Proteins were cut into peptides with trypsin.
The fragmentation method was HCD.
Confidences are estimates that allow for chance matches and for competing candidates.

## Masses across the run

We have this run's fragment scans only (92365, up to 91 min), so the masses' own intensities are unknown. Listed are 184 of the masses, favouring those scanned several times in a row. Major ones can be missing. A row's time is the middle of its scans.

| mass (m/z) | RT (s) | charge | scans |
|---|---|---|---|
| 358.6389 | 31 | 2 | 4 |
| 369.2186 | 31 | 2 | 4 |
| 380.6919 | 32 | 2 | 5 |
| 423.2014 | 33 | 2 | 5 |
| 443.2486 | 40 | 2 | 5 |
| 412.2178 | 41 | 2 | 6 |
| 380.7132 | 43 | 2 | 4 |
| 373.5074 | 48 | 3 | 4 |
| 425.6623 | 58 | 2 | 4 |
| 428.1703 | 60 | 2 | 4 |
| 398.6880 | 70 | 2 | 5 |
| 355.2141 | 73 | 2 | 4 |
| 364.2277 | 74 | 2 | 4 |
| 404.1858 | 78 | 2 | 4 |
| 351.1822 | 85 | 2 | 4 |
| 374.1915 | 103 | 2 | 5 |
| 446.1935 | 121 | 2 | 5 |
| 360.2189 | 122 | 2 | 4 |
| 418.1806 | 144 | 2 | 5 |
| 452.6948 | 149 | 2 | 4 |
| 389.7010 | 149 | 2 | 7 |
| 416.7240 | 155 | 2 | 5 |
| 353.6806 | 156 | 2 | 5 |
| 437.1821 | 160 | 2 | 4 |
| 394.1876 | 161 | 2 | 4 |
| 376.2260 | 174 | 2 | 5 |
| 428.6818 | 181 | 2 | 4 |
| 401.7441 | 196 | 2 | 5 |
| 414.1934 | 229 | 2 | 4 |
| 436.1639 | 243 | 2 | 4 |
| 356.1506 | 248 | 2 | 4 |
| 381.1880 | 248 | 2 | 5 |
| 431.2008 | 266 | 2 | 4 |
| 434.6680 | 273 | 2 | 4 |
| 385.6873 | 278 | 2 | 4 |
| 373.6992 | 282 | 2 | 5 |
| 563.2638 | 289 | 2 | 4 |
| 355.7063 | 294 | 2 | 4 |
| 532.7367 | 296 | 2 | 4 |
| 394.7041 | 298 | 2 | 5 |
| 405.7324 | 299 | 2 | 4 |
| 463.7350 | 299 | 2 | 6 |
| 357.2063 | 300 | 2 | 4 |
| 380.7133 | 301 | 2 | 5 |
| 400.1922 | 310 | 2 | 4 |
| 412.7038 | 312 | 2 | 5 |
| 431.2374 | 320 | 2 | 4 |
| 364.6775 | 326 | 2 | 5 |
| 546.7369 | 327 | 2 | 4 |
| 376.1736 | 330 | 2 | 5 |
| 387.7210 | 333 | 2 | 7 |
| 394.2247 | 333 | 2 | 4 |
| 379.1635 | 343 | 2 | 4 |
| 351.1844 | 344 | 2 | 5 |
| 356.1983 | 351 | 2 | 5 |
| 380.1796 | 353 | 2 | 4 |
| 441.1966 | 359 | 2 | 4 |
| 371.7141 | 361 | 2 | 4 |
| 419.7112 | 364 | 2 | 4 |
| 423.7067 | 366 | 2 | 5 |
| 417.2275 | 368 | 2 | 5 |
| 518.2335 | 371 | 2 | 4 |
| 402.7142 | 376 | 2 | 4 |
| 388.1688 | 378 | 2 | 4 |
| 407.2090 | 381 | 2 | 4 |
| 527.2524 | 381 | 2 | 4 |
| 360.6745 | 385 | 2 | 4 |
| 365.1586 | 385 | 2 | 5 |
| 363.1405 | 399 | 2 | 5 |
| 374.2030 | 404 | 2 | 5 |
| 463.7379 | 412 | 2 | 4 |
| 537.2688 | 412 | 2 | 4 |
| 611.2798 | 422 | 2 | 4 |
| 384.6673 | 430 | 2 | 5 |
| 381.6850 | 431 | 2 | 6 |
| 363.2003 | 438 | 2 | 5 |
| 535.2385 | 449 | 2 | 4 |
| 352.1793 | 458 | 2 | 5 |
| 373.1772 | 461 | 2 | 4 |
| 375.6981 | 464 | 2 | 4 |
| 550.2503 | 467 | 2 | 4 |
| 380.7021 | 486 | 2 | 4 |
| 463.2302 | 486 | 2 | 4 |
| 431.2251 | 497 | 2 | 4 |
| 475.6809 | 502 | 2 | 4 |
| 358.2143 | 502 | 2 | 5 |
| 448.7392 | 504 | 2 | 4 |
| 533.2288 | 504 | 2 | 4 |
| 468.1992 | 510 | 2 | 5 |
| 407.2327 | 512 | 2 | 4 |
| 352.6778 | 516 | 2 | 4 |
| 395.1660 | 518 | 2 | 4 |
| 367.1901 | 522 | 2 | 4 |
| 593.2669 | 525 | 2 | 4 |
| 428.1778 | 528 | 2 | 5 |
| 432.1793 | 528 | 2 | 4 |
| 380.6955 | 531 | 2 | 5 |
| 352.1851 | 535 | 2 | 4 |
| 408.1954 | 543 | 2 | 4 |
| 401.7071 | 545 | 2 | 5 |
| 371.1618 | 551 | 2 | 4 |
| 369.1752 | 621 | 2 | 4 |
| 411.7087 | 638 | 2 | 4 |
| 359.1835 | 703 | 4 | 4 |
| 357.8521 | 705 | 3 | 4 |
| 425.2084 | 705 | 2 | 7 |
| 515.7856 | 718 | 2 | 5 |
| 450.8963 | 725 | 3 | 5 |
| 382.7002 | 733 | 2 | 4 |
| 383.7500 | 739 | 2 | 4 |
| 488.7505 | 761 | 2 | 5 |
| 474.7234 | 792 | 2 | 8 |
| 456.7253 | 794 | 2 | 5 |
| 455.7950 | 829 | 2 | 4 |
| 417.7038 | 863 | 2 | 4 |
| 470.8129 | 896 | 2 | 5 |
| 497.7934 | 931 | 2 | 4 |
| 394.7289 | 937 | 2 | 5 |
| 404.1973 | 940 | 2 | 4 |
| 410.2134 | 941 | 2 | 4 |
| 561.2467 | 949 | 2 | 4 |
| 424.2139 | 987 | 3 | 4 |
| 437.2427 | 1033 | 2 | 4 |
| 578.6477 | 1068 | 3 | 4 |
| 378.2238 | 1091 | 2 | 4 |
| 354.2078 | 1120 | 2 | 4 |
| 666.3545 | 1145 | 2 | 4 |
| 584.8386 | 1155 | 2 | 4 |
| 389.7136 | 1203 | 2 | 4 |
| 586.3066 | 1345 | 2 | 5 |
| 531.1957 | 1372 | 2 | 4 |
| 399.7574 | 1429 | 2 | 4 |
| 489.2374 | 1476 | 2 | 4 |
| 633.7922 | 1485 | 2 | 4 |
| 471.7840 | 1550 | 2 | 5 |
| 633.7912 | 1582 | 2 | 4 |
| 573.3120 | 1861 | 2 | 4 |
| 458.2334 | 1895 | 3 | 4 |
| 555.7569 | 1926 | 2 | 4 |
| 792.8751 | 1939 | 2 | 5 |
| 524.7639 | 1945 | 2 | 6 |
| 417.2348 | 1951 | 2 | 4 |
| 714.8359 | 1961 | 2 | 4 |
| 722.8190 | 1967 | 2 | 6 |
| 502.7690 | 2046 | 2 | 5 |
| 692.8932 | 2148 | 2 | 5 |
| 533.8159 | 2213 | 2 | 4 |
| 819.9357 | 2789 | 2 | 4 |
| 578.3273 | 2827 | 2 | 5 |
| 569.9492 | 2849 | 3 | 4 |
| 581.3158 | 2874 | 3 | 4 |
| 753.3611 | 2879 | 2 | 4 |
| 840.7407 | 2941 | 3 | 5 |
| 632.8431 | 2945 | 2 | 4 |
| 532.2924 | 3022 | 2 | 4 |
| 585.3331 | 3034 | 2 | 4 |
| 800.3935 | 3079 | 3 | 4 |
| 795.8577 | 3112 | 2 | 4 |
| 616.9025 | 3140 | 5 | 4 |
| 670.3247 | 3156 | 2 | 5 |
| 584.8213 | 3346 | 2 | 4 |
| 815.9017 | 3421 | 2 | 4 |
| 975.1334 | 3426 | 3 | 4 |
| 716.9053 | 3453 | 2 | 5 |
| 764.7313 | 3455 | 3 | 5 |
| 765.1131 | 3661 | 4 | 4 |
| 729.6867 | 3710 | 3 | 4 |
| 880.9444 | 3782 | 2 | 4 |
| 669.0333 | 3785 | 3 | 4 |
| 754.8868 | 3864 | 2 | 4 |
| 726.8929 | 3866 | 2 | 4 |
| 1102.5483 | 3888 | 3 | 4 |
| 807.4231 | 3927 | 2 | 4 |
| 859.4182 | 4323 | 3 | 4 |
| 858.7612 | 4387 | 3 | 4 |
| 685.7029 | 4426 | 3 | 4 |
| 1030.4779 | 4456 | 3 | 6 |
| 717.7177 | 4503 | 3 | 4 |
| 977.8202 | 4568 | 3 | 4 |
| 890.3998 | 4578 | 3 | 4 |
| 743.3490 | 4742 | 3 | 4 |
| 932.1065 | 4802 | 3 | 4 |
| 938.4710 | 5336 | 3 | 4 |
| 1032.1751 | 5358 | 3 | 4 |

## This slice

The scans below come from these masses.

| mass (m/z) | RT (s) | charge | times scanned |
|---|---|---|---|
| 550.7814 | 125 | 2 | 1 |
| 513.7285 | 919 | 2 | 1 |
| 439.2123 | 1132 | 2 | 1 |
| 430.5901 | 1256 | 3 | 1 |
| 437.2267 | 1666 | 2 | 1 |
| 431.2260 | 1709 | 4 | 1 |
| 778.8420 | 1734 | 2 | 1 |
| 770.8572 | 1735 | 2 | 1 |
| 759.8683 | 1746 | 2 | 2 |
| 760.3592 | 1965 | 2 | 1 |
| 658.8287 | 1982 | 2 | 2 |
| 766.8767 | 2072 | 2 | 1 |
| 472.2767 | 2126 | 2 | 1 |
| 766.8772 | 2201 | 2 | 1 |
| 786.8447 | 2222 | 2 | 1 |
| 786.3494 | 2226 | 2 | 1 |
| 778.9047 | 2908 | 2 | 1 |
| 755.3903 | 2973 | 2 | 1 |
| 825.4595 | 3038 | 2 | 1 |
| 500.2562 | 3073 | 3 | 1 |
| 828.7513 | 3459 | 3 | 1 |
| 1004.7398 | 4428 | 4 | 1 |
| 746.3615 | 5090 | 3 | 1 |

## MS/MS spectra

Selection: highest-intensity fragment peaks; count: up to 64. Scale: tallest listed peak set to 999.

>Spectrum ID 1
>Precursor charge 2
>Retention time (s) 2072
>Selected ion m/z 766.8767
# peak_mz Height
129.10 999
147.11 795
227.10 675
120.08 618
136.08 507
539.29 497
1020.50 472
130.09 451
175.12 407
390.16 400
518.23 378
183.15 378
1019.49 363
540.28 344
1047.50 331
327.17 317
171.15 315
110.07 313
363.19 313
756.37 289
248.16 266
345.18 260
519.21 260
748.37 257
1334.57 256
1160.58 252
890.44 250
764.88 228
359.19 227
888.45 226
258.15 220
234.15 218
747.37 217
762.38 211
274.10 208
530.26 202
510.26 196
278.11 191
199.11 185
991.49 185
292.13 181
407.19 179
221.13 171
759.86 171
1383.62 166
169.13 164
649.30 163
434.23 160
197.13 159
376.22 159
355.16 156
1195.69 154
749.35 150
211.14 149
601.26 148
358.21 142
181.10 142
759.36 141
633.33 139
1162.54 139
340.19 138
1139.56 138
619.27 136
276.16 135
Peak assignments: 147.11: y1 | 234.15: y2 | 363.19: y3 | 434.23: y4 | 1047.50: y9 | 1160.58: y10 | 274.10: b3 | 129.10: y1-H2O | 130.09: y1-NH3 | 345.18: y3-H2O | 355.16: b4-H2O
Interpretation: ESGVINEE(+14.02)NIAESK (possible, 45%); or ESGVINE(+14.02)ENIAESK (possible, 45%)
Same sequence; the site is what is uncertain.

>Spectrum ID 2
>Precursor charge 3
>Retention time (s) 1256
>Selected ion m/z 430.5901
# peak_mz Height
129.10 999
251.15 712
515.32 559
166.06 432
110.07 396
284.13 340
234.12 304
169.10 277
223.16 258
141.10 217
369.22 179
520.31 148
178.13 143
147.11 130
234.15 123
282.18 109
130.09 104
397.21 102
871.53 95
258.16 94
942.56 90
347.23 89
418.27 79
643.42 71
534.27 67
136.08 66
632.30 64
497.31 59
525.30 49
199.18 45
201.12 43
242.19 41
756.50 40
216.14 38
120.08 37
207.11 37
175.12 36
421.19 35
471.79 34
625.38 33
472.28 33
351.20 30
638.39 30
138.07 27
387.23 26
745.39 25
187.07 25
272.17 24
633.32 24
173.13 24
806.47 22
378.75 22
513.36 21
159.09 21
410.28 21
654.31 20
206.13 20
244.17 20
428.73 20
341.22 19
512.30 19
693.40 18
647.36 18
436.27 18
Peak assignments: 147.11: y1 | 234.15: y2 | 347.23: y3 | 418.27: y4 | 515.32: y5 | 258.16: y5^2 | 643.42: y6 | 756.50: y7 | 378.75: y7^2 | 871.53: y8 | 436.27: y8^2 | 942.56: y9 | 471.79: y9^2 | 520.31: y10^2 | 251.15: b2 | 534.27: b5 | 647.36: b6 | 129.10: y1-H2O | 130.09: y1-NH3 | 216.14: y2-H2O | 201.12: y4-NH3^2 | 497.31: y5-H2O | 223.16: a2 | 141.10: internal-PA-CO | 169.10: internal-PA | 187.07: internal-AD | 242.19: internal-LK | 282.18: internal-PAL | 284.13: internal-PAD | 369.22: internal-PALS | 397.21: internal-PADL | 410.28: internal-LKPA | 421.19: internal-HPAD | 110.07: imm(H)
Interpretation: LHPADLKPALSK (confident, 99%)

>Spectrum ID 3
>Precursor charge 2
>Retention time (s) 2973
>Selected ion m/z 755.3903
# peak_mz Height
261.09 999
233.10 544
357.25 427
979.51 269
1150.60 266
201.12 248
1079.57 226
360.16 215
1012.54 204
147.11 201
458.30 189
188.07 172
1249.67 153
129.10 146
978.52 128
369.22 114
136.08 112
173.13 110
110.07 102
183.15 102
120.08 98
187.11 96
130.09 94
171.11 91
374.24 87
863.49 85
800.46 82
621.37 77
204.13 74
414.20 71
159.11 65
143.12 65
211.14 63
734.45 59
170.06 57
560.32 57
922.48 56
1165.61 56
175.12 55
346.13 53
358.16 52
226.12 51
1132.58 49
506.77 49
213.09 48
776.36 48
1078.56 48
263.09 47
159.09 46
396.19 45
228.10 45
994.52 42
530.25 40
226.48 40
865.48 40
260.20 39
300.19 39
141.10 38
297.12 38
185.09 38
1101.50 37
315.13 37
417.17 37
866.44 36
Peak assignments: 147.11: y1 | 204.13: y2 | 374.24: y4 | 560.32: y5 | 865.48: y8 | 922.48: y9 | 979.51: y10 | 1078.56: y11 | 1165.61: y12 | 187.11: b2 | 129.10: y1-H2O | 130.09: y1-NH3 | 300.19: y3-NH3 | 226.12: b3-H2O | 414.20: b5-H2O | 159.11: a2 | 120.08: imm(F) | 159.09: imm(W)
Interpretation: VSGTSVGGGTFWGLGK (confident, 99%)

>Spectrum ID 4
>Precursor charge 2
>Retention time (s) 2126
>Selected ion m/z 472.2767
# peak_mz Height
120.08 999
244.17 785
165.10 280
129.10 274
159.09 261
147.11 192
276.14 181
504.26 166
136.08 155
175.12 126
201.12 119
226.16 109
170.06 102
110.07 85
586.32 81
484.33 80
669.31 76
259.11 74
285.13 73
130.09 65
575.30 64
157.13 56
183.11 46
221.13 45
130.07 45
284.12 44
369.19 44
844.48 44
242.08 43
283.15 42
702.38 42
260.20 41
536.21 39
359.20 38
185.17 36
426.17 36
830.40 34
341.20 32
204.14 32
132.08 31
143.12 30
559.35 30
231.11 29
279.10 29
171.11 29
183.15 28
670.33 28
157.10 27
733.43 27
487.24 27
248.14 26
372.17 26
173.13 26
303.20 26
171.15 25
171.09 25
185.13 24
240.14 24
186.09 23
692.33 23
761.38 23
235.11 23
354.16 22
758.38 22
Peak assignments: 147.11: y1 | 260.20: y2 | 559.35: y5 | 844.48: y8 | 157.10: b2 | 130.09: y1-NH3 | 129.10: a2
Interpretation: VGEVALDIK (probable, 90%)

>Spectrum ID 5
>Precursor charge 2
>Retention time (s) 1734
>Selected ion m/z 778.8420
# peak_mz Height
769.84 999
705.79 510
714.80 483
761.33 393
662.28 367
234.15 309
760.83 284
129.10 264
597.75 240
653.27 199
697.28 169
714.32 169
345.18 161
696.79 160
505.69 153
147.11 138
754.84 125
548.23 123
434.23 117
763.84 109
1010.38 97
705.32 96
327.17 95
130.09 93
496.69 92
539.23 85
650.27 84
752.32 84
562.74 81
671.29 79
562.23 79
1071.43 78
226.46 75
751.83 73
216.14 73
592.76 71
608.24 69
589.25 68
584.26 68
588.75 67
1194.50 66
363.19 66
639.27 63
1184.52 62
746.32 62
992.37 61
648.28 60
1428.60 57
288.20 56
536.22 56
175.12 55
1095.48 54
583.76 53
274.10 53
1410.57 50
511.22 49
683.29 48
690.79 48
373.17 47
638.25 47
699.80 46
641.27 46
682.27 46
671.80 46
Peak assignments: 147.11: y1 | 234.15: y2 | 363.19: y3 | 434.23: y4 | 1071.43: y9 | 536.22: y9^2 | 1184.52: y10 | 592.76: y10^2 | 714.32: y13^2 | 274.10: b3 | 373.17: b4 | 1010.38: b9 | 1194.50: b11 | 1410.57: b13 | 129.10: y1-H2O | 130.09: y1-NH3 | 216.14: y2-H2O | 345.18: y3-H2O | 583.76: y10-H2O^2 | 705.32: y13-H2O^2 | 992.37: b9-H2O | 769.84: precursor-H2O^2 | 584.26: y10-H2O^2 M+1
Interpretation: ESGVINEENIAESK + a calcium ion in place of two protons (+37.947 Da) (site open) (probable, 90%)

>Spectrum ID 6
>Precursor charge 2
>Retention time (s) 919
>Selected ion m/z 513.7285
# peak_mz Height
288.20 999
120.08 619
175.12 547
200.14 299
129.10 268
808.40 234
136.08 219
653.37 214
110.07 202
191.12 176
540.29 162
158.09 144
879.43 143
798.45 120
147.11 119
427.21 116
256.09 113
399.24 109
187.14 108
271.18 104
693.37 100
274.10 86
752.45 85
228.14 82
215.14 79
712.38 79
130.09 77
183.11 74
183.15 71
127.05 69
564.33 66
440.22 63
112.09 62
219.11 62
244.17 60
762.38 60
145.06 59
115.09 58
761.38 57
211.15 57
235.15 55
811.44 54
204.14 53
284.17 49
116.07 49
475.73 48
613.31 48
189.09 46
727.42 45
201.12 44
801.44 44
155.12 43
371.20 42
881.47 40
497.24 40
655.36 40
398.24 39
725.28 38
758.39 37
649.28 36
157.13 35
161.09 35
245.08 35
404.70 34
Peak assignments: none made
Interpretation: no confident match
A peptide near this m/z would explain some peaks: GSEVLLHDR (2+, m/z 513.27): 145.06: b2 | 175.12: y1 | 274.10: b3 | 427.21: y3 | 540.29: y4 | 653.37: y5 | 752.45: y6

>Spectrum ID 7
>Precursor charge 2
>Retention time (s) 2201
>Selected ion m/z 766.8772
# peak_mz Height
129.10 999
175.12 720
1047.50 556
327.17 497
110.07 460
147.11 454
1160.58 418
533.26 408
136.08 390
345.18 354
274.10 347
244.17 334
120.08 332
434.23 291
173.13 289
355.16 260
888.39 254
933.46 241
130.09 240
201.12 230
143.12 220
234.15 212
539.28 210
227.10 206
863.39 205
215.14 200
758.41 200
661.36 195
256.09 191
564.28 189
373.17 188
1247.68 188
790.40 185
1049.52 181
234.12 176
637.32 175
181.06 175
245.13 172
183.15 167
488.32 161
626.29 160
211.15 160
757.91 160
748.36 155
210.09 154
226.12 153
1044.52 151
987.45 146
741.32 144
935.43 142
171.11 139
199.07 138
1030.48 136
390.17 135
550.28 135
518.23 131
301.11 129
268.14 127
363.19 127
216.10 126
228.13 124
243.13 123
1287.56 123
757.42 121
Compared with scan 5, this peptide measures about 23.93 Da lighter. Shared peaks include scan 5's b3, b4, y1, y3 and y4. Moved by the same mass: scan 5's y9 to 1047.50, y10 to 1160.58.
Peak assignments: 147.11: y1 | 363.19: y3 | 434.23: y4 | 661.36: y6 | 790.40: y7 | 933.46: y8 | 1047.50: y9 | 1160.58: y10 | 274.10: b3 | 373.17: b4 | 129.10: y1-H2O | 130.09: y1-NH3 | 345.18: y3-H2O | 1030.48: y9-NH3 | 199.07: b2-H2O | 256.09: b3-H2O | 355.16: b4-H2O
Interpretation: ESGVINE(+14.02)ENIAESK (probable, 85%)

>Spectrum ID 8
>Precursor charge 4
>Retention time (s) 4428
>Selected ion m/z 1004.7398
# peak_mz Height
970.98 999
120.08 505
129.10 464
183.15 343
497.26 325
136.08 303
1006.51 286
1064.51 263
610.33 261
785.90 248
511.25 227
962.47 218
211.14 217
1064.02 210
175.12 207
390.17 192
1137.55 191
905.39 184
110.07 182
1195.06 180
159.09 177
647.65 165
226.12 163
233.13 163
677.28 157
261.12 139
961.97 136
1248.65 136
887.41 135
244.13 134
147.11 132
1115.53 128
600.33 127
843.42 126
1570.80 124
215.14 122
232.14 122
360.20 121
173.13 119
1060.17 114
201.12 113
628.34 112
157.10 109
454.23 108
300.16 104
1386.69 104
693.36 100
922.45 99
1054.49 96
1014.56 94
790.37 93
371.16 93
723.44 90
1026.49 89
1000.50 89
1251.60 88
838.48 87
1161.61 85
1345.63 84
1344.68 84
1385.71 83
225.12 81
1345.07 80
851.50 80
Peak assignments: 175.12: y1 | 232.14: y2 | 360.20: y3 | 497.26: y4 | 610.33: y5 | 723.44: y6 | 851.50: y7 | 1014.56: y8 | 1161.61: y9 | 1248.65: y10 | 693.36: y11^2 | 1570.80: y13 | 785.90: y13^2 | 843.42: y14^2 | 922.45: y16^2 | 970.98: y17^2 | 647.65: y17^3 | 1064.02: y19^2 | 1137.55: y20^2 | 1195.06: y21^2 | 1251.60: y22^2 | 1060.17: y28^3 | 157.10: b2 | 244.13: b3 | 628.34: b7 | 838.48: b9 | 1385.71: b14 | 961.97: y17-H2O^2 | 962.47: y17-NH3^2 | 1026.49: y18-H2O^2 | 226.12: b3-H2O | 454.23: b5-H2O | 511.25: b6-H2O | 129.10: a2 | 1000.50: precursor-NH3^4 | 173.13: internal-SI-CO | 183.15: internal-PL-CO | 201.12: internal-SI | 211.14: internal-PL | 233.13: internal-PY-CO | 261.12: internal-PY | 300.16: internal-GEI | 371.16: internal-PGTN(+0.98) | 390.17: internal-PYE | 677.28: internal-PYETGE | 110.07: imm(H) | 120.08: imm(F) | 136.08: imm(Y)
Interpretation: GVSIDGVPLPYETGEIDFGEPGTN(+0.98)GQHSFYQLIHQGR (probable, 90%)

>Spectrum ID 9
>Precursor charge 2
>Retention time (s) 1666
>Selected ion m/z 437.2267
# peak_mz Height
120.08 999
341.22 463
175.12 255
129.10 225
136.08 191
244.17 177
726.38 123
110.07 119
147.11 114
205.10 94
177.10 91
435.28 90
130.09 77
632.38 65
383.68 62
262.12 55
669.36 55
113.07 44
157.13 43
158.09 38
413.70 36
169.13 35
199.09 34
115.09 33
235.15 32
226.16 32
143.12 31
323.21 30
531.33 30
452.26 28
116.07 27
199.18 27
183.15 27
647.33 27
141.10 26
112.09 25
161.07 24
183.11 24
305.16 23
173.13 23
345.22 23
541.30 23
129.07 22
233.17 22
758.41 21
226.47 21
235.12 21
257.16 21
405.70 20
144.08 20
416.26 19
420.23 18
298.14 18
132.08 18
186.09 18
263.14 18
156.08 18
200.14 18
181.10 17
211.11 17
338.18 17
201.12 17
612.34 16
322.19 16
Peak assignments: 147.11: y1 | 244.17: y2 | 341.22: y3 | 541.30: y5 | 612.34: y6 | 669.36: y7 | 726.38: y8 | 205.10: b2 | 262.12: b3 | 129.10: y1-H2O | 130.09: y1-NH3 | 226.16: y2-H2O | 323.21: y3-H2O | 452.26: y4-H2O | 177.10: a2 | 129.07: internal-GA | 186.09: internal-GGA | 298.14: internal-AEP | 120.08: imm(F)
Interpretation: FGGAAEPPK (confident, 99%)

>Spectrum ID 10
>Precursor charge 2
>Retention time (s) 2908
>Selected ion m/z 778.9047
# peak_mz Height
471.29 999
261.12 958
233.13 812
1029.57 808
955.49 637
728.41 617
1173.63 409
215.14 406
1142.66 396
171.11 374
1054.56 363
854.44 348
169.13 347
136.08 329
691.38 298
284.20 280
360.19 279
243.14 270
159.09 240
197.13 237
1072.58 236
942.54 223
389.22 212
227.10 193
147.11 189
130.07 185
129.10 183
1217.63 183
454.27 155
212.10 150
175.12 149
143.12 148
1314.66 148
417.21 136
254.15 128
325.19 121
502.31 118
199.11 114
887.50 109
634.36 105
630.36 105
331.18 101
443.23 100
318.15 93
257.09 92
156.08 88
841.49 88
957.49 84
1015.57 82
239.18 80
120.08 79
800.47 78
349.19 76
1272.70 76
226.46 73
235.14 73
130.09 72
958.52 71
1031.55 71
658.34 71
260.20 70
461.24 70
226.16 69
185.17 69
Peak assignments: 147.11: y1 | 260.20: y2 | 471.29: y4 | 634.36: y5 | 691.38: y6 | 854.44: y7 | 955.49: y8 | 1054.56: y9 | 1217.63: y10 | 243.14: b2 | 129.10: y1-H2O | 130.09: y1-NH3 | 454.27: y4-NH3 | 215.14: a2 | 318.15: internal-GYP | 325.19: internal-PNL | 360.19: internal-PYV | 461.24: internal-PYVT | 136.08: imm(Y)
Interpretation: IEPYVTYGYPNLK (confident, 99%)

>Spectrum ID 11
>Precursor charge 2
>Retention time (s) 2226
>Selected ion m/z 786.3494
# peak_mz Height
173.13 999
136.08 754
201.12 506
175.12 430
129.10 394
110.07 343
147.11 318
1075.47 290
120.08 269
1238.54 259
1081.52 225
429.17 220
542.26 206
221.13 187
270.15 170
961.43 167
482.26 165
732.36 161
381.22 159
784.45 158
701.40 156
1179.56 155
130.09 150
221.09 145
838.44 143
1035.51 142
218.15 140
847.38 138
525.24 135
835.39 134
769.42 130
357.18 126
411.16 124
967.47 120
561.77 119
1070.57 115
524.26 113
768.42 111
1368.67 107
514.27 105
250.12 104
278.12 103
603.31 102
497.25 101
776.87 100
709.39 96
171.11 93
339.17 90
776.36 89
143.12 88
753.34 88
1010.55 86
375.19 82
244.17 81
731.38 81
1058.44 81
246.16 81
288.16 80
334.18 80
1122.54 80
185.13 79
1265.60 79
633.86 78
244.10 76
Peak assignments: 175.12: y1 | 246.16: y2 | 375.19: y3 | 603.31: y5 | 732.36: y6 | 847.38: y7 | 961.43: y8 | 1075.47: y9 | 1238.54: y10 | 221.09: b2 | 334.18: b3 | 497.25: b4 | 1058.44: y9-NH3 | 136.08: imm(Y)
Interpretation: YGIYNNDELDEAR (confident, 99%)

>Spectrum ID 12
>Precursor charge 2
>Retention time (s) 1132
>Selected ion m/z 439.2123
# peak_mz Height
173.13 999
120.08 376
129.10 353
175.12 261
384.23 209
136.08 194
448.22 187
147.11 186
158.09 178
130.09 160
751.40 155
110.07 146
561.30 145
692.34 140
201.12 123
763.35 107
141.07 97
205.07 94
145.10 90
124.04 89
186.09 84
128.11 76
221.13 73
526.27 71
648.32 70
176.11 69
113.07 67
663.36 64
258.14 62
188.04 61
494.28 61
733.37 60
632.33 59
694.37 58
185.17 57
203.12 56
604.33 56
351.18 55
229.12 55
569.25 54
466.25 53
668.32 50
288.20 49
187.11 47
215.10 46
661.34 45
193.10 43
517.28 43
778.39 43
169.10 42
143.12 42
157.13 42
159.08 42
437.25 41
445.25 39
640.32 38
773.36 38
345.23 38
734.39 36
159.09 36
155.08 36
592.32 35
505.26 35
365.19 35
Peak assignments: 175.12: y1 | 345.23: y3 | 561.30: y5 | 692.34: y6 | 186.09: b2 | 158.09: a2
Interpretation: NAMSELGR (likely, 65%)

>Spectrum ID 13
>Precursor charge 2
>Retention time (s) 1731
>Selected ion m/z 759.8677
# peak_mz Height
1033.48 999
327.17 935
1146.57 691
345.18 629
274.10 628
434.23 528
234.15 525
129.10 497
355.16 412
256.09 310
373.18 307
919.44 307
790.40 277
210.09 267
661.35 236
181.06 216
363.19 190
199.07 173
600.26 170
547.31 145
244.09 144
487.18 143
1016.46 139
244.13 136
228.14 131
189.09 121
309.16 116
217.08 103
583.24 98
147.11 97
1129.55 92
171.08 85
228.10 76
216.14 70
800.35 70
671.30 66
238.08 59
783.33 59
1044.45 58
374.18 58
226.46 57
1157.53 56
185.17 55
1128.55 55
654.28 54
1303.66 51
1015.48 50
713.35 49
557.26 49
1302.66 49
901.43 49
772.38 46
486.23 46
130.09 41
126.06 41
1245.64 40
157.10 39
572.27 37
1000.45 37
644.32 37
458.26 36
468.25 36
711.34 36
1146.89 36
Relative to scan 7, this peptide measures about 14.02 Da lighter. The peaks in common include that scan's b3, y1, y3, y4, y6 and y7. Shifted by that mass: scan 7's y8 to 919.44, y9 to 1033.48, y10 to 1146.57.
Peak assignments: 147.11: y1 | 234.15: y2 | 363.19: y3 | 434.23: y4 | 547.31: y5 | 661.35: y6 | 790.40: y7 | 919.44: y8 | 1033.48: y9 | 1146.57: y10 | 1245.64: y11 | 1302.66: y12 | 217.08: b2 | 274.10: b3 | 129.10: y1-H2O | 130.09: y1-NH3 | 216.14: y2-H2O | 345.18: y3-H2O | 644.32: y6-NH3 | 772.38: y7-H2O | 901.43: y8-H2O | 1015.48: y9-H2O | 1016.46: y9-NH3 | 1128.55: y10-H2O | 1129.55: y10-NH3 | 199.07: b2-H2O | 256.09: b3-H2O | 355.16: b4-H2O | 468.25: b5-H2O | 711.34: b7-H2O | 189.09: a2 | 157.10: internal-GV | 228.14: internal-IN | 244.09: internal-NE | 244.13: internal-SGV | 487.18: internal-NEEN | 1303.66: y12 M+1
Interpretation: ESGVINEENIAESK (confident, 99%)

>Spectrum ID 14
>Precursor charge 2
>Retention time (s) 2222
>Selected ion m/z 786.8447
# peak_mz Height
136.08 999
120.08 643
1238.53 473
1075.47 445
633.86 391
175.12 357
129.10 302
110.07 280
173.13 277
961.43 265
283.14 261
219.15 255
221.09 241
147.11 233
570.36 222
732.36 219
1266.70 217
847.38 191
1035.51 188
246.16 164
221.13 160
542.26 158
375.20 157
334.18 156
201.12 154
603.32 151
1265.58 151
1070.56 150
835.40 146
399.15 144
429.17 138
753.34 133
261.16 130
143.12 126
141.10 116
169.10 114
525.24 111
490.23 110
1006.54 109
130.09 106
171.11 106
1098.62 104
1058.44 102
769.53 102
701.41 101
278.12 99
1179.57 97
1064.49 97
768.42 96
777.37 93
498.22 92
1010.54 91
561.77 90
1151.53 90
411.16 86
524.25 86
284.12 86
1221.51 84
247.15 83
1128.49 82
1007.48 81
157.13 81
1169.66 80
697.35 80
Peak assignments: 175.12: y1 | 246.16: y2 | 375.20: y3 | 490.23: y4 | 603.32: y5 | 732.36: y6 | 847.38: y7 | 961.43: y8 | 1075.47: y9 | 1238.53: y10 | 221.09: b2 | 334.18: b3 | 1058.44: y9-NH3 | 1221.51: y10-NH3 | 136.08: imm(Y)
Interpretation: YGIYNNDELDEAR via the M+1 peak (probable, 90%)

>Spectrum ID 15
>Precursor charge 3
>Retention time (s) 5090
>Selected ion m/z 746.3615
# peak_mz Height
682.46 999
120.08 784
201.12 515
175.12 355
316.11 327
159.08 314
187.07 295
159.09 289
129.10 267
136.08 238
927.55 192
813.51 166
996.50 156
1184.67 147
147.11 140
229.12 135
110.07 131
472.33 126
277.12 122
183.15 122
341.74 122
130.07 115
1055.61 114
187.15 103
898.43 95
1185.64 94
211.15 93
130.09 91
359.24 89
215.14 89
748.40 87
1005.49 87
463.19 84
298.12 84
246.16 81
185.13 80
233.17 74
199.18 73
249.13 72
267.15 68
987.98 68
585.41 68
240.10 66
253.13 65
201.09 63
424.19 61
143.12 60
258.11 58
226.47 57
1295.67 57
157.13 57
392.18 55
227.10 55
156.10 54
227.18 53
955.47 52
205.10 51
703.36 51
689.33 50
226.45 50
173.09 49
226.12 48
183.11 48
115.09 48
Peak assignments: 175.12: y1 | 246.16: y2 | 359.24: y3 | 472.33: y4 | 585.41: y5 | 682.46: y6 | 341.74: y6^2 | 813.51: y7 | 927.55: y8 | 1055.61: y9 | 1184.67: y10 | 187.07: b2 | 316.11: b3 | 463.19: b4 | 1295.67: y11-NH3 | 159.08: a2 | 157.13: internal-LA-CO | 173.09: internal-AE-CO | 183.15: internal-PL-CO | 185.13: internal-LA | 199.18: internal-LL-CO | 201.09: internal-AE | 211.15: internal-PL | 227.18: internal-LL | 240.10: internal-QE-H2O | 249.13: internal-EF-CO | 258.11: internal-QE | 277.12: internal-EF | 120.08: imm(F) | 159.09: imm(W)
Interpretation: DAEFFEWQEQNMPLLLAR (confident, 99%)

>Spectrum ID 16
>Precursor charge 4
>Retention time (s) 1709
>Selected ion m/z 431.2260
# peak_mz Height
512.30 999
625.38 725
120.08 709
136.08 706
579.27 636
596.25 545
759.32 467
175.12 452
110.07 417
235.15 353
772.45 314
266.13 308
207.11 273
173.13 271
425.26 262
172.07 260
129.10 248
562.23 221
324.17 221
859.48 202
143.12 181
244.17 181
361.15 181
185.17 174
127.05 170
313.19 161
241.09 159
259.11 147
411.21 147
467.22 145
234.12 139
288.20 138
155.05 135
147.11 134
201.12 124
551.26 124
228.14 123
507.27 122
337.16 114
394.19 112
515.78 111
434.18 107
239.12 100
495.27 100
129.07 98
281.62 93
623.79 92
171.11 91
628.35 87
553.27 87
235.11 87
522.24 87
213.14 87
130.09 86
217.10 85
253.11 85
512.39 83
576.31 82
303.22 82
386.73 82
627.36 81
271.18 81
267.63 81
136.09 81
Peak assignments: 175.12: y1 | 288.20: y2 | 425.26: y3 | 213.14: y3^2 | 512.30: y4 | 625.38: y5 | 313.19: y5^2 | 772.45: y6 | 386.73: y6^2 | 859.48: y7 | 515.78: y9^2 | 129.07: b2 | 266.13: b3 | 337.16: b4 | 394.19: b5 | 522.24: b6 | 579.27: b7 | 271.18: y2-NH3 | 495.27: y4-NH3 | 507.27: y9-NH3^2 | 253.11: b6-NH3^2 | 562.23: b7-NH3 | 281.62: b7-NH3^2 | 467.22: b11-NH3^2 | 143.12: internal-GL-CO | 171.11: internal-GL | 172.07: internal-GN | 173.13: internal-LS-CO | 201.12: internal-LS | 207.11: internal-SF-CO | 217.10: internal-SF-H2O | 228.14: internal-GLG | 235.11: internal-SF | 241.09: internal-GNS-H2O | 259.11: internal-GNS | 110.07: imm(H) | 120.08: imm(F)
Interpretation: GAHAGQGLGNSFLSHIR (confident, 99%)

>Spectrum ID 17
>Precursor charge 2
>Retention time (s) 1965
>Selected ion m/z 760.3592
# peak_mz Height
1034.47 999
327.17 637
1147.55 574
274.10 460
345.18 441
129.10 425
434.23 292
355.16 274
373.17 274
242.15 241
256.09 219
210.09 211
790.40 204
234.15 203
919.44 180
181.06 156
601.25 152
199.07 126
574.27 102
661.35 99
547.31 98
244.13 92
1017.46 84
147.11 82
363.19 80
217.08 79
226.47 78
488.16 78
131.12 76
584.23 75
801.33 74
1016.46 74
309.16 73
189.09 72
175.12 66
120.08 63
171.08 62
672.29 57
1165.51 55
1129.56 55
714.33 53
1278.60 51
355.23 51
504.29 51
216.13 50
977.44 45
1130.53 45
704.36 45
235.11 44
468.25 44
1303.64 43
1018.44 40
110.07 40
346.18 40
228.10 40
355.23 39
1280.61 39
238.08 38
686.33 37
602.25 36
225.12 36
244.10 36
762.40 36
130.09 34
Compared with scan 13, the neutral mass is about 0.98 Da heavier. Shared peaks include that scan's b3, y1, y2, y3, y4, y5, y7 and y8. Moved by the same mass: that scan's y9 to 1034.47, y10 to 1147.55, y12 to 1303.64.
Peak assignments: 147.11: y1 | 234.15: y2 | 363.19: y3 | 434.23: y4 | 547.31: y5 | 790.40: y7 | 919.44: y8 | 1034.47: y9 | 1147.55: y10 | 574.27: y10^2 | 1303.64: y12 | 217.08: b2 | 274.10: b3 | 373.17: b4 | 129.10: y1-H2O | 130.09: y1-NH3 | 216.13: y2-H2O | 345.18: y3-H2O | 1016.46: y9-H2O | 1130.53: y10-NH3 | 199.07: b2-H2O | 256.09: b3-H2O | 355.16: b4-H2O | 468.25: b5-H2O | 189.09: a2 | 244.13: internal-SGV | 488.16: internal-N(+0.98)EEN | 1017.46: y9-H2O M+1
Interpretation: ESGVIN(+0.98)EENIAESK (confident, 99%)

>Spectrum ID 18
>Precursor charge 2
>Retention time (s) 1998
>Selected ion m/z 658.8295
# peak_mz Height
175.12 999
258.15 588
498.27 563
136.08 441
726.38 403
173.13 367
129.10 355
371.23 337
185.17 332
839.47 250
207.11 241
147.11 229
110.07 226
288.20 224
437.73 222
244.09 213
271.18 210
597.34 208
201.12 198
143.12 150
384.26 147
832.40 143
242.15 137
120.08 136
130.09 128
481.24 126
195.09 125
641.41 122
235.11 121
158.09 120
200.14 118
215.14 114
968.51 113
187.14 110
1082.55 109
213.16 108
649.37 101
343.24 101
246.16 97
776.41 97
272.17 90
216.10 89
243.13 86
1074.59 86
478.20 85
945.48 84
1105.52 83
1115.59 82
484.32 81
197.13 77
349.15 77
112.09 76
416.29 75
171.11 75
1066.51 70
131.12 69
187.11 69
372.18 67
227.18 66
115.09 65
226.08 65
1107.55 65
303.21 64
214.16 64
Peak assignments: 175.12: y1 | 498.27: y4 | 597.34: y5 | 726.38: y6 | 839.47: y7 | 968.51: y8 | 1082.55: y9 | 235.11: b2 | 349.15: b3 | 478.20: b4 | 158.09: y1-NH3 | 481.24: y4-NH3 | 207.11: a2 | 372.18: internal-EIE | 112.09: imm(R-NH3) | 136.08: imm(Y)
Interpretation: AYNEIEVPPER (confident, 99%)

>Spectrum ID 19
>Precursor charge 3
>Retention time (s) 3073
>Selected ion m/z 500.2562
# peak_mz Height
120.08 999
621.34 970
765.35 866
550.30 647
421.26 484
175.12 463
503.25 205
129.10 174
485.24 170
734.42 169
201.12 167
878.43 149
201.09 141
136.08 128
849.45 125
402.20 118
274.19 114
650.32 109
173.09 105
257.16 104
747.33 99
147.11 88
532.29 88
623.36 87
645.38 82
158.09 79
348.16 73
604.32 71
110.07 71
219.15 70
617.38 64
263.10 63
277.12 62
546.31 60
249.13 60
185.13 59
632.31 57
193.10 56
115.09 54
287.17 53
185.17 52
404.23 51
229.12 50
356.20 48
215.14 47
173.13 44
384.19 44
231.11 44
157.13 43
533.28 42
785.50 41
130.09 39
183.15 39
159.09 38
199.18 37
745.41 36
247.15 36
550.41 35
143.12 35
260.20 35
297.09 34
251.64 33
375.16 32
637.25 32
Peak assignments: 175.12: y1 | 274.19: y2 | 421.26: y3 | 550.30: y4 | 621.34: y5 | 734.42: y6 | 849.45: y7 | 287.17: b3 | 402.20: b4 | 503.25: b5 | 650.32: b6 | 765.35: b7 | 878.43: b8 | 158.09: y1-NH3 | 257.16: y2-NH3 | 404.23: y3-NH3 | 532.29: y4-H2O | 384.19: b4-H2O | 485.24: b5-H2O | 157.13: internal-IA-CO | 173.09: internal-AE-CO | 185.13: internal-IA | 201.09: internal-AE | 201.12: internal-DI-CO | 219.15: internal-FV-CO | 229.12: internal-DI | 231.11: internal-TF-H2O | 247.15: internal-FV | 249.13: internal-TF | 263.10: internal-FD | 277.12: internal-EF | 348.16: internal-AEF | 375.16: internal-GTDT | 120.08: imm(F)
Interpretation: KGTDTFDIAEFVR (confident, 99%)

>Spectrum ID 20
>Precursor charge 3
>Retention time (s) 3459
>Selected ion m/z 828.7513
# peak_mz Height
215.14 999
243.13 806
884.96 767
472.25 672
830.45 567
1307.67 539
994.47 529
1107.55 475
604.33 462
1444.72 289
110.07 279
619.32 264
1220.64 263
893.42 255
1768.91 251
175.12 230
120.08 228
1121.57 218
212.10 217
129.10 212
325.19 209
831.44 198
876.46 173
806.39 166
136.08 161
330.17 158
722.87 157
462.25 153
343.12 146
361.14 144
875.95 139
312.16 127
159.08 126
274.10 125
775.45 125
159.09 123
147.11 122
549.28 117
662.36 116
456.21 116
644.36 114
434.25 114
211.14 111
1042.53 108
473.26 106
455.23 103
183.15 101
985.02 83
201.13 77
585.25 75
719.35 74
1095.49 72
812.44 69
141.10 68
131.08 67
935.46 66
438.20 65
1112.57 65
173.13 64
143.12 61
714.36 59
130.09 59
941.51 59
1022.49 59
Peak assignments: 175.12: y1 | 893.42: y9 | 994.47: y10 | 1107.55: y11 | 1220.64: y12 | 1307.67: y13 | 1444.72: y14 | 722.87: y14^2 | 1768.91: y17 | 884.96: y17^2 | 985.02: y19^2 | 1042.53: y20^2 | 1121.57: y22^2 | 243.13: b2 | 330.17: b3 | 875.95: y17-H2O^2 | 1112.57: y22-H2O^2 | 312.16: b3-H2O | 585.25: b6-H2O | 215.14: a2 | 131.08: internal-SA-CO | 159.08: internal-SA | 173.13: internal-SI-CO | 183.15: internal-IP-CO | 201.13: internal-SI | 211.14: internal-IP | 212.10: internal-PN | 274.10: internal-SAD | 325.19: internal-IPN | 361.14: internal-SADS | 462.25: internal-PNLH | 549.28: internal-PNLHS | 662.36: internal-PNLHSI | 110.07: imm(H) | 876.46: y17-H2O^2 M+1
Interpretation: IESADSIPNLHSIITASDGAM(+15.99)VAR (probable, 85%); or IESADSIPNLHSILTASDGAM(+15.99)VAR (unlikely, 10%)
I/L variants: identical fragment masses.

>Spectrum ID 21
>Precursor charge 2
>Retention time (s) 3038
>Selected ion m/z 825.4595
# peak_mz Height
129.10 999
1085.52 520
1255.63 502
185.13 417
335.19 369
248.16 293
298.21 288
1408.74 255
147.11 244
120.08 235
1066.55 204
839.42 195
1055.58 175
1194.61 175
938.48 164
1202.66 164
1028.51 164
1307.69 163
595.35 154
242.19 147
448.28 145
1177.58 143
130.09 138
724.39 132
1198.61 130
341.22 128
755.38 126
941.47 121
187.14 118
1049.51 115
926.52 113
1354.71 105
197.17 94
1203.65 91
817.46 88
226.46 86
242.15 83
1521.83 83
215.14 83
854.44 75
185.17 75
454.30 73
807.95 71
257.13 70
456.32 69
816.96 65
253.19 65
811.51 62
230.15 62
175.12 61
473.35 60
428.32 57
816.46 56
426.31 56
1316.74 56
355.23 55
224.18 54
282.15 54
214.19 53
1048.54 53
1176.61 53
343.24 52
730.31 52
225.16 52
Peak assignments: 147.11: y1 | 248.16: y2 | 335.19: y3 | 448.28: y4 | 595.35: y5 | 724.39: y6 | 839.42: y7 | 938.48: y8 | 1066.55: y9 | 1194.61: y10 | 1307.69: y11 | 1408.74: y12 | 1521.83: y13 | 242.19: b2 | 343.24: b3 | 456.32: b4 | 811.51: b7 | 926.52: b8 | 1055.58: b9 | 1202.66: b10 | 129.10: y1-H2O | 130.09: y1-NH3 | 230.15: y2-H2O | 1048.54: y9-H2O | 1049.51: y9-NH3 | 1176.61: y10-H2O | 1177.58: y10-NH3 | 224.18: b2-H2O | 225.16: b2-NH3 | 214.19: a2 | 428.32: a4 | 816.46: precursor-H2O^2 | 816.96: precursor-NH3^2 | 187.14: internal-LT-CO | 215.14: internal-LT | 242.15: internal-LQ | 257.13: internal-QQ | 120.08: imm(F) | 817.46: precursor-NH3^2 M+1
Interpretation: KLTLQQVDEFLSTK (confident, 99%)

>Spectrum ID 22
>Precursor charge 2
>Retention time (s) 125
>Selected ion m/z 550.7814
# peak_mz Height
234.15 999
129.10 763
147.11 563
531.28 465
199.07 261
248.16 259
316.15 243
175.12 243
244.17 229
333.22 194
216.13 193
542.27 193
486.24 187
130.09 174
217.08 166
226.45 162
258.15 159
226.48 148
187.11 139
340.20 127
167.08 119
Peak assignments: none made
Interpretation: not identified

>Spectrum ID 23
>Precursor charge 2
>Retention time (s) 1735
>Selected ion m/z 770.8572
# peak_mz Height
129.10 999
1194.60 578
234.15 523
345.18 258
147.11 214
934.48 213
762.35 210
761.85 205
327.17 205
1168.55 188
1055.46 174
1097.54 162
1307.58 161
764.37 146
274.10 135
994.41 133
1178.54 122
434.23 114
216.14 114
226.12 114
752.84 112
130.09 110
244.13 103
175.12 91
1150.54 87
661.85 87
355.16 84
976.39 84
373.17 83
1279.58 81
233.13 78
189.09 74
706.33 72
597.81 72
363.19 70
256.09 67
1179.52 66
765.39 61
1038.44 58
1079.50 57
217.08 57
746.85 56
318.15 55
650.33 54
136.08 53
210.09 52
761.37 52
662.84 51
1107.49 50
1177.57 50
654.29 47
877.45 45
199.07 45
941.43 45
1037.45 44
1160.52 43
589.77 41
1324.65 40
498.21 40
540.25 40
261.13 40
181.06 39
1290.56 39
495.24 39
Compared with scan 13, the neutral mass is about 21.98 Da heavier. Recurring here: scan 13's b2, b3, y1, y2, y3 and y4. Moved by the same mass: scan 13's y8 to 941.43, y9 to 1055.46, y10 to 1168.55, y12 to 1324.65.
Peak assignments: 147.11: y1 | 234.15: y2 | 363.19: y3 | 434.23: y4 | 941.43: y8 | 1055.46: y9 | 1168.55: y10 | 1324.65: y12 | 706.33: y13^2 | 217.08: b2 | 274.10: b3 | 373.17: b4 | 994.41: b9 | 1107.49: b10 | 1178.54: b11 | 1307.58: b12 | 129.10: y1-H2O | 130.09: y1-NH3 | 216.14: y2-H2O | 345.18: y3-H2O | 1037.45: y9-H2O | 1038.44: y9-NH3 | 1150.54: y10-H2O | 199.07: b2-H2O | 256.09: b3-H2O | 355.16: b4-H2O | 976.39: b9-H2O | 1160.52: b11-H2O | 1290.56: b12-NH3 | 189.09: a2 | 1079.50: a10 | 1279.58: a12 | 761.85: precursor-H2O^2 | 762.35: precursor-NH3^2 | 226.12: internal-SGV-H2O | 244.13: internal-SGV
Interpretation: ESGVINEENIAESK with a sodium ion in place of a proton (+21.982 Da) (unlocalised) (probable, 90%)

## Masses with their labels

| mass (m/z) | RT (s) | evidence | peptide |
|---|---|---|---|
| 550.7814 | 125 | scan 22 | unassigned |
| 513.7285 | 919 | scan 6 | unassigned |
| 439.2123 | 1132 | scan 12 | NAMSELGR (uncertain) |
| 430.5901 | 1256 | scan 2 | LHPADLKPALSK |
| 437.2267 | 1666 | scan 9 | FGGAAEPPK |
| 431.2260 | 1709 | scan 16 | GAHAGQGLGNSFLSHIR |
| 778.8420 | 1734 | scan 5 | ESGVINEENIAESK, carrying a calcium ion in place of two protons (+37.947 Da) at an undetermined site |
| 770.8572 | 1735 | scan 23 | ESGVINEENIAESK + a sodium ion in place of a proton (+21.982 Da) (site open) |
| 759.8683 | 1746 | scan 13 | ESGVINEENIAESK |
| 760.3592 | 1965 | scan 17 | ESGVIN(+0.98)EENIAESK |
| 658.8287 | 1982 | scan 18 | AYNEIEVPPER |
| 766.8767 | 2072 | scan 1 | ESGVINEE(+14.02)NIAESK (site uncertain) |
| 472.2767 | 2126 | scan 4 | VGEVALDIK |
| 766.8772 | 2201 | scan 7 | ESGVINE(+14.02)ENIAESK |
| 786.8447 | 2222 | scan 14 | YGIYNNDELDEAR via the M+1 peak |
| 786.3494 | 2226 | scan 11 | YGIYNNDELDEAR |
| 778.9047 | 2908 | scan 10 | IEPYVTYGYPNLK |
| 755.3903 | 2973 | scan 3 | VSGTSVGGGTFWGLGK |
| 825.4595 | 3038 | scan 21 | KLTLQQVDEFLSTK |
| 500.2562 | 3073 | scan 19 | KGTDTFDIAEFVR |
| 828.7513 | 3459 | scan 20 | IESADSIPNLHSIITASDGAM(+15.99)VAR |
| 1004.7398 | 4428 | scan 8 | GVSIDGVPLPYETGEIDFGEPGTN(+0.98)GQHSFYQLIHQGR |
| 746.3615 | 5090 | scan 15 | DAEFFEWQEQNMPLLLAR |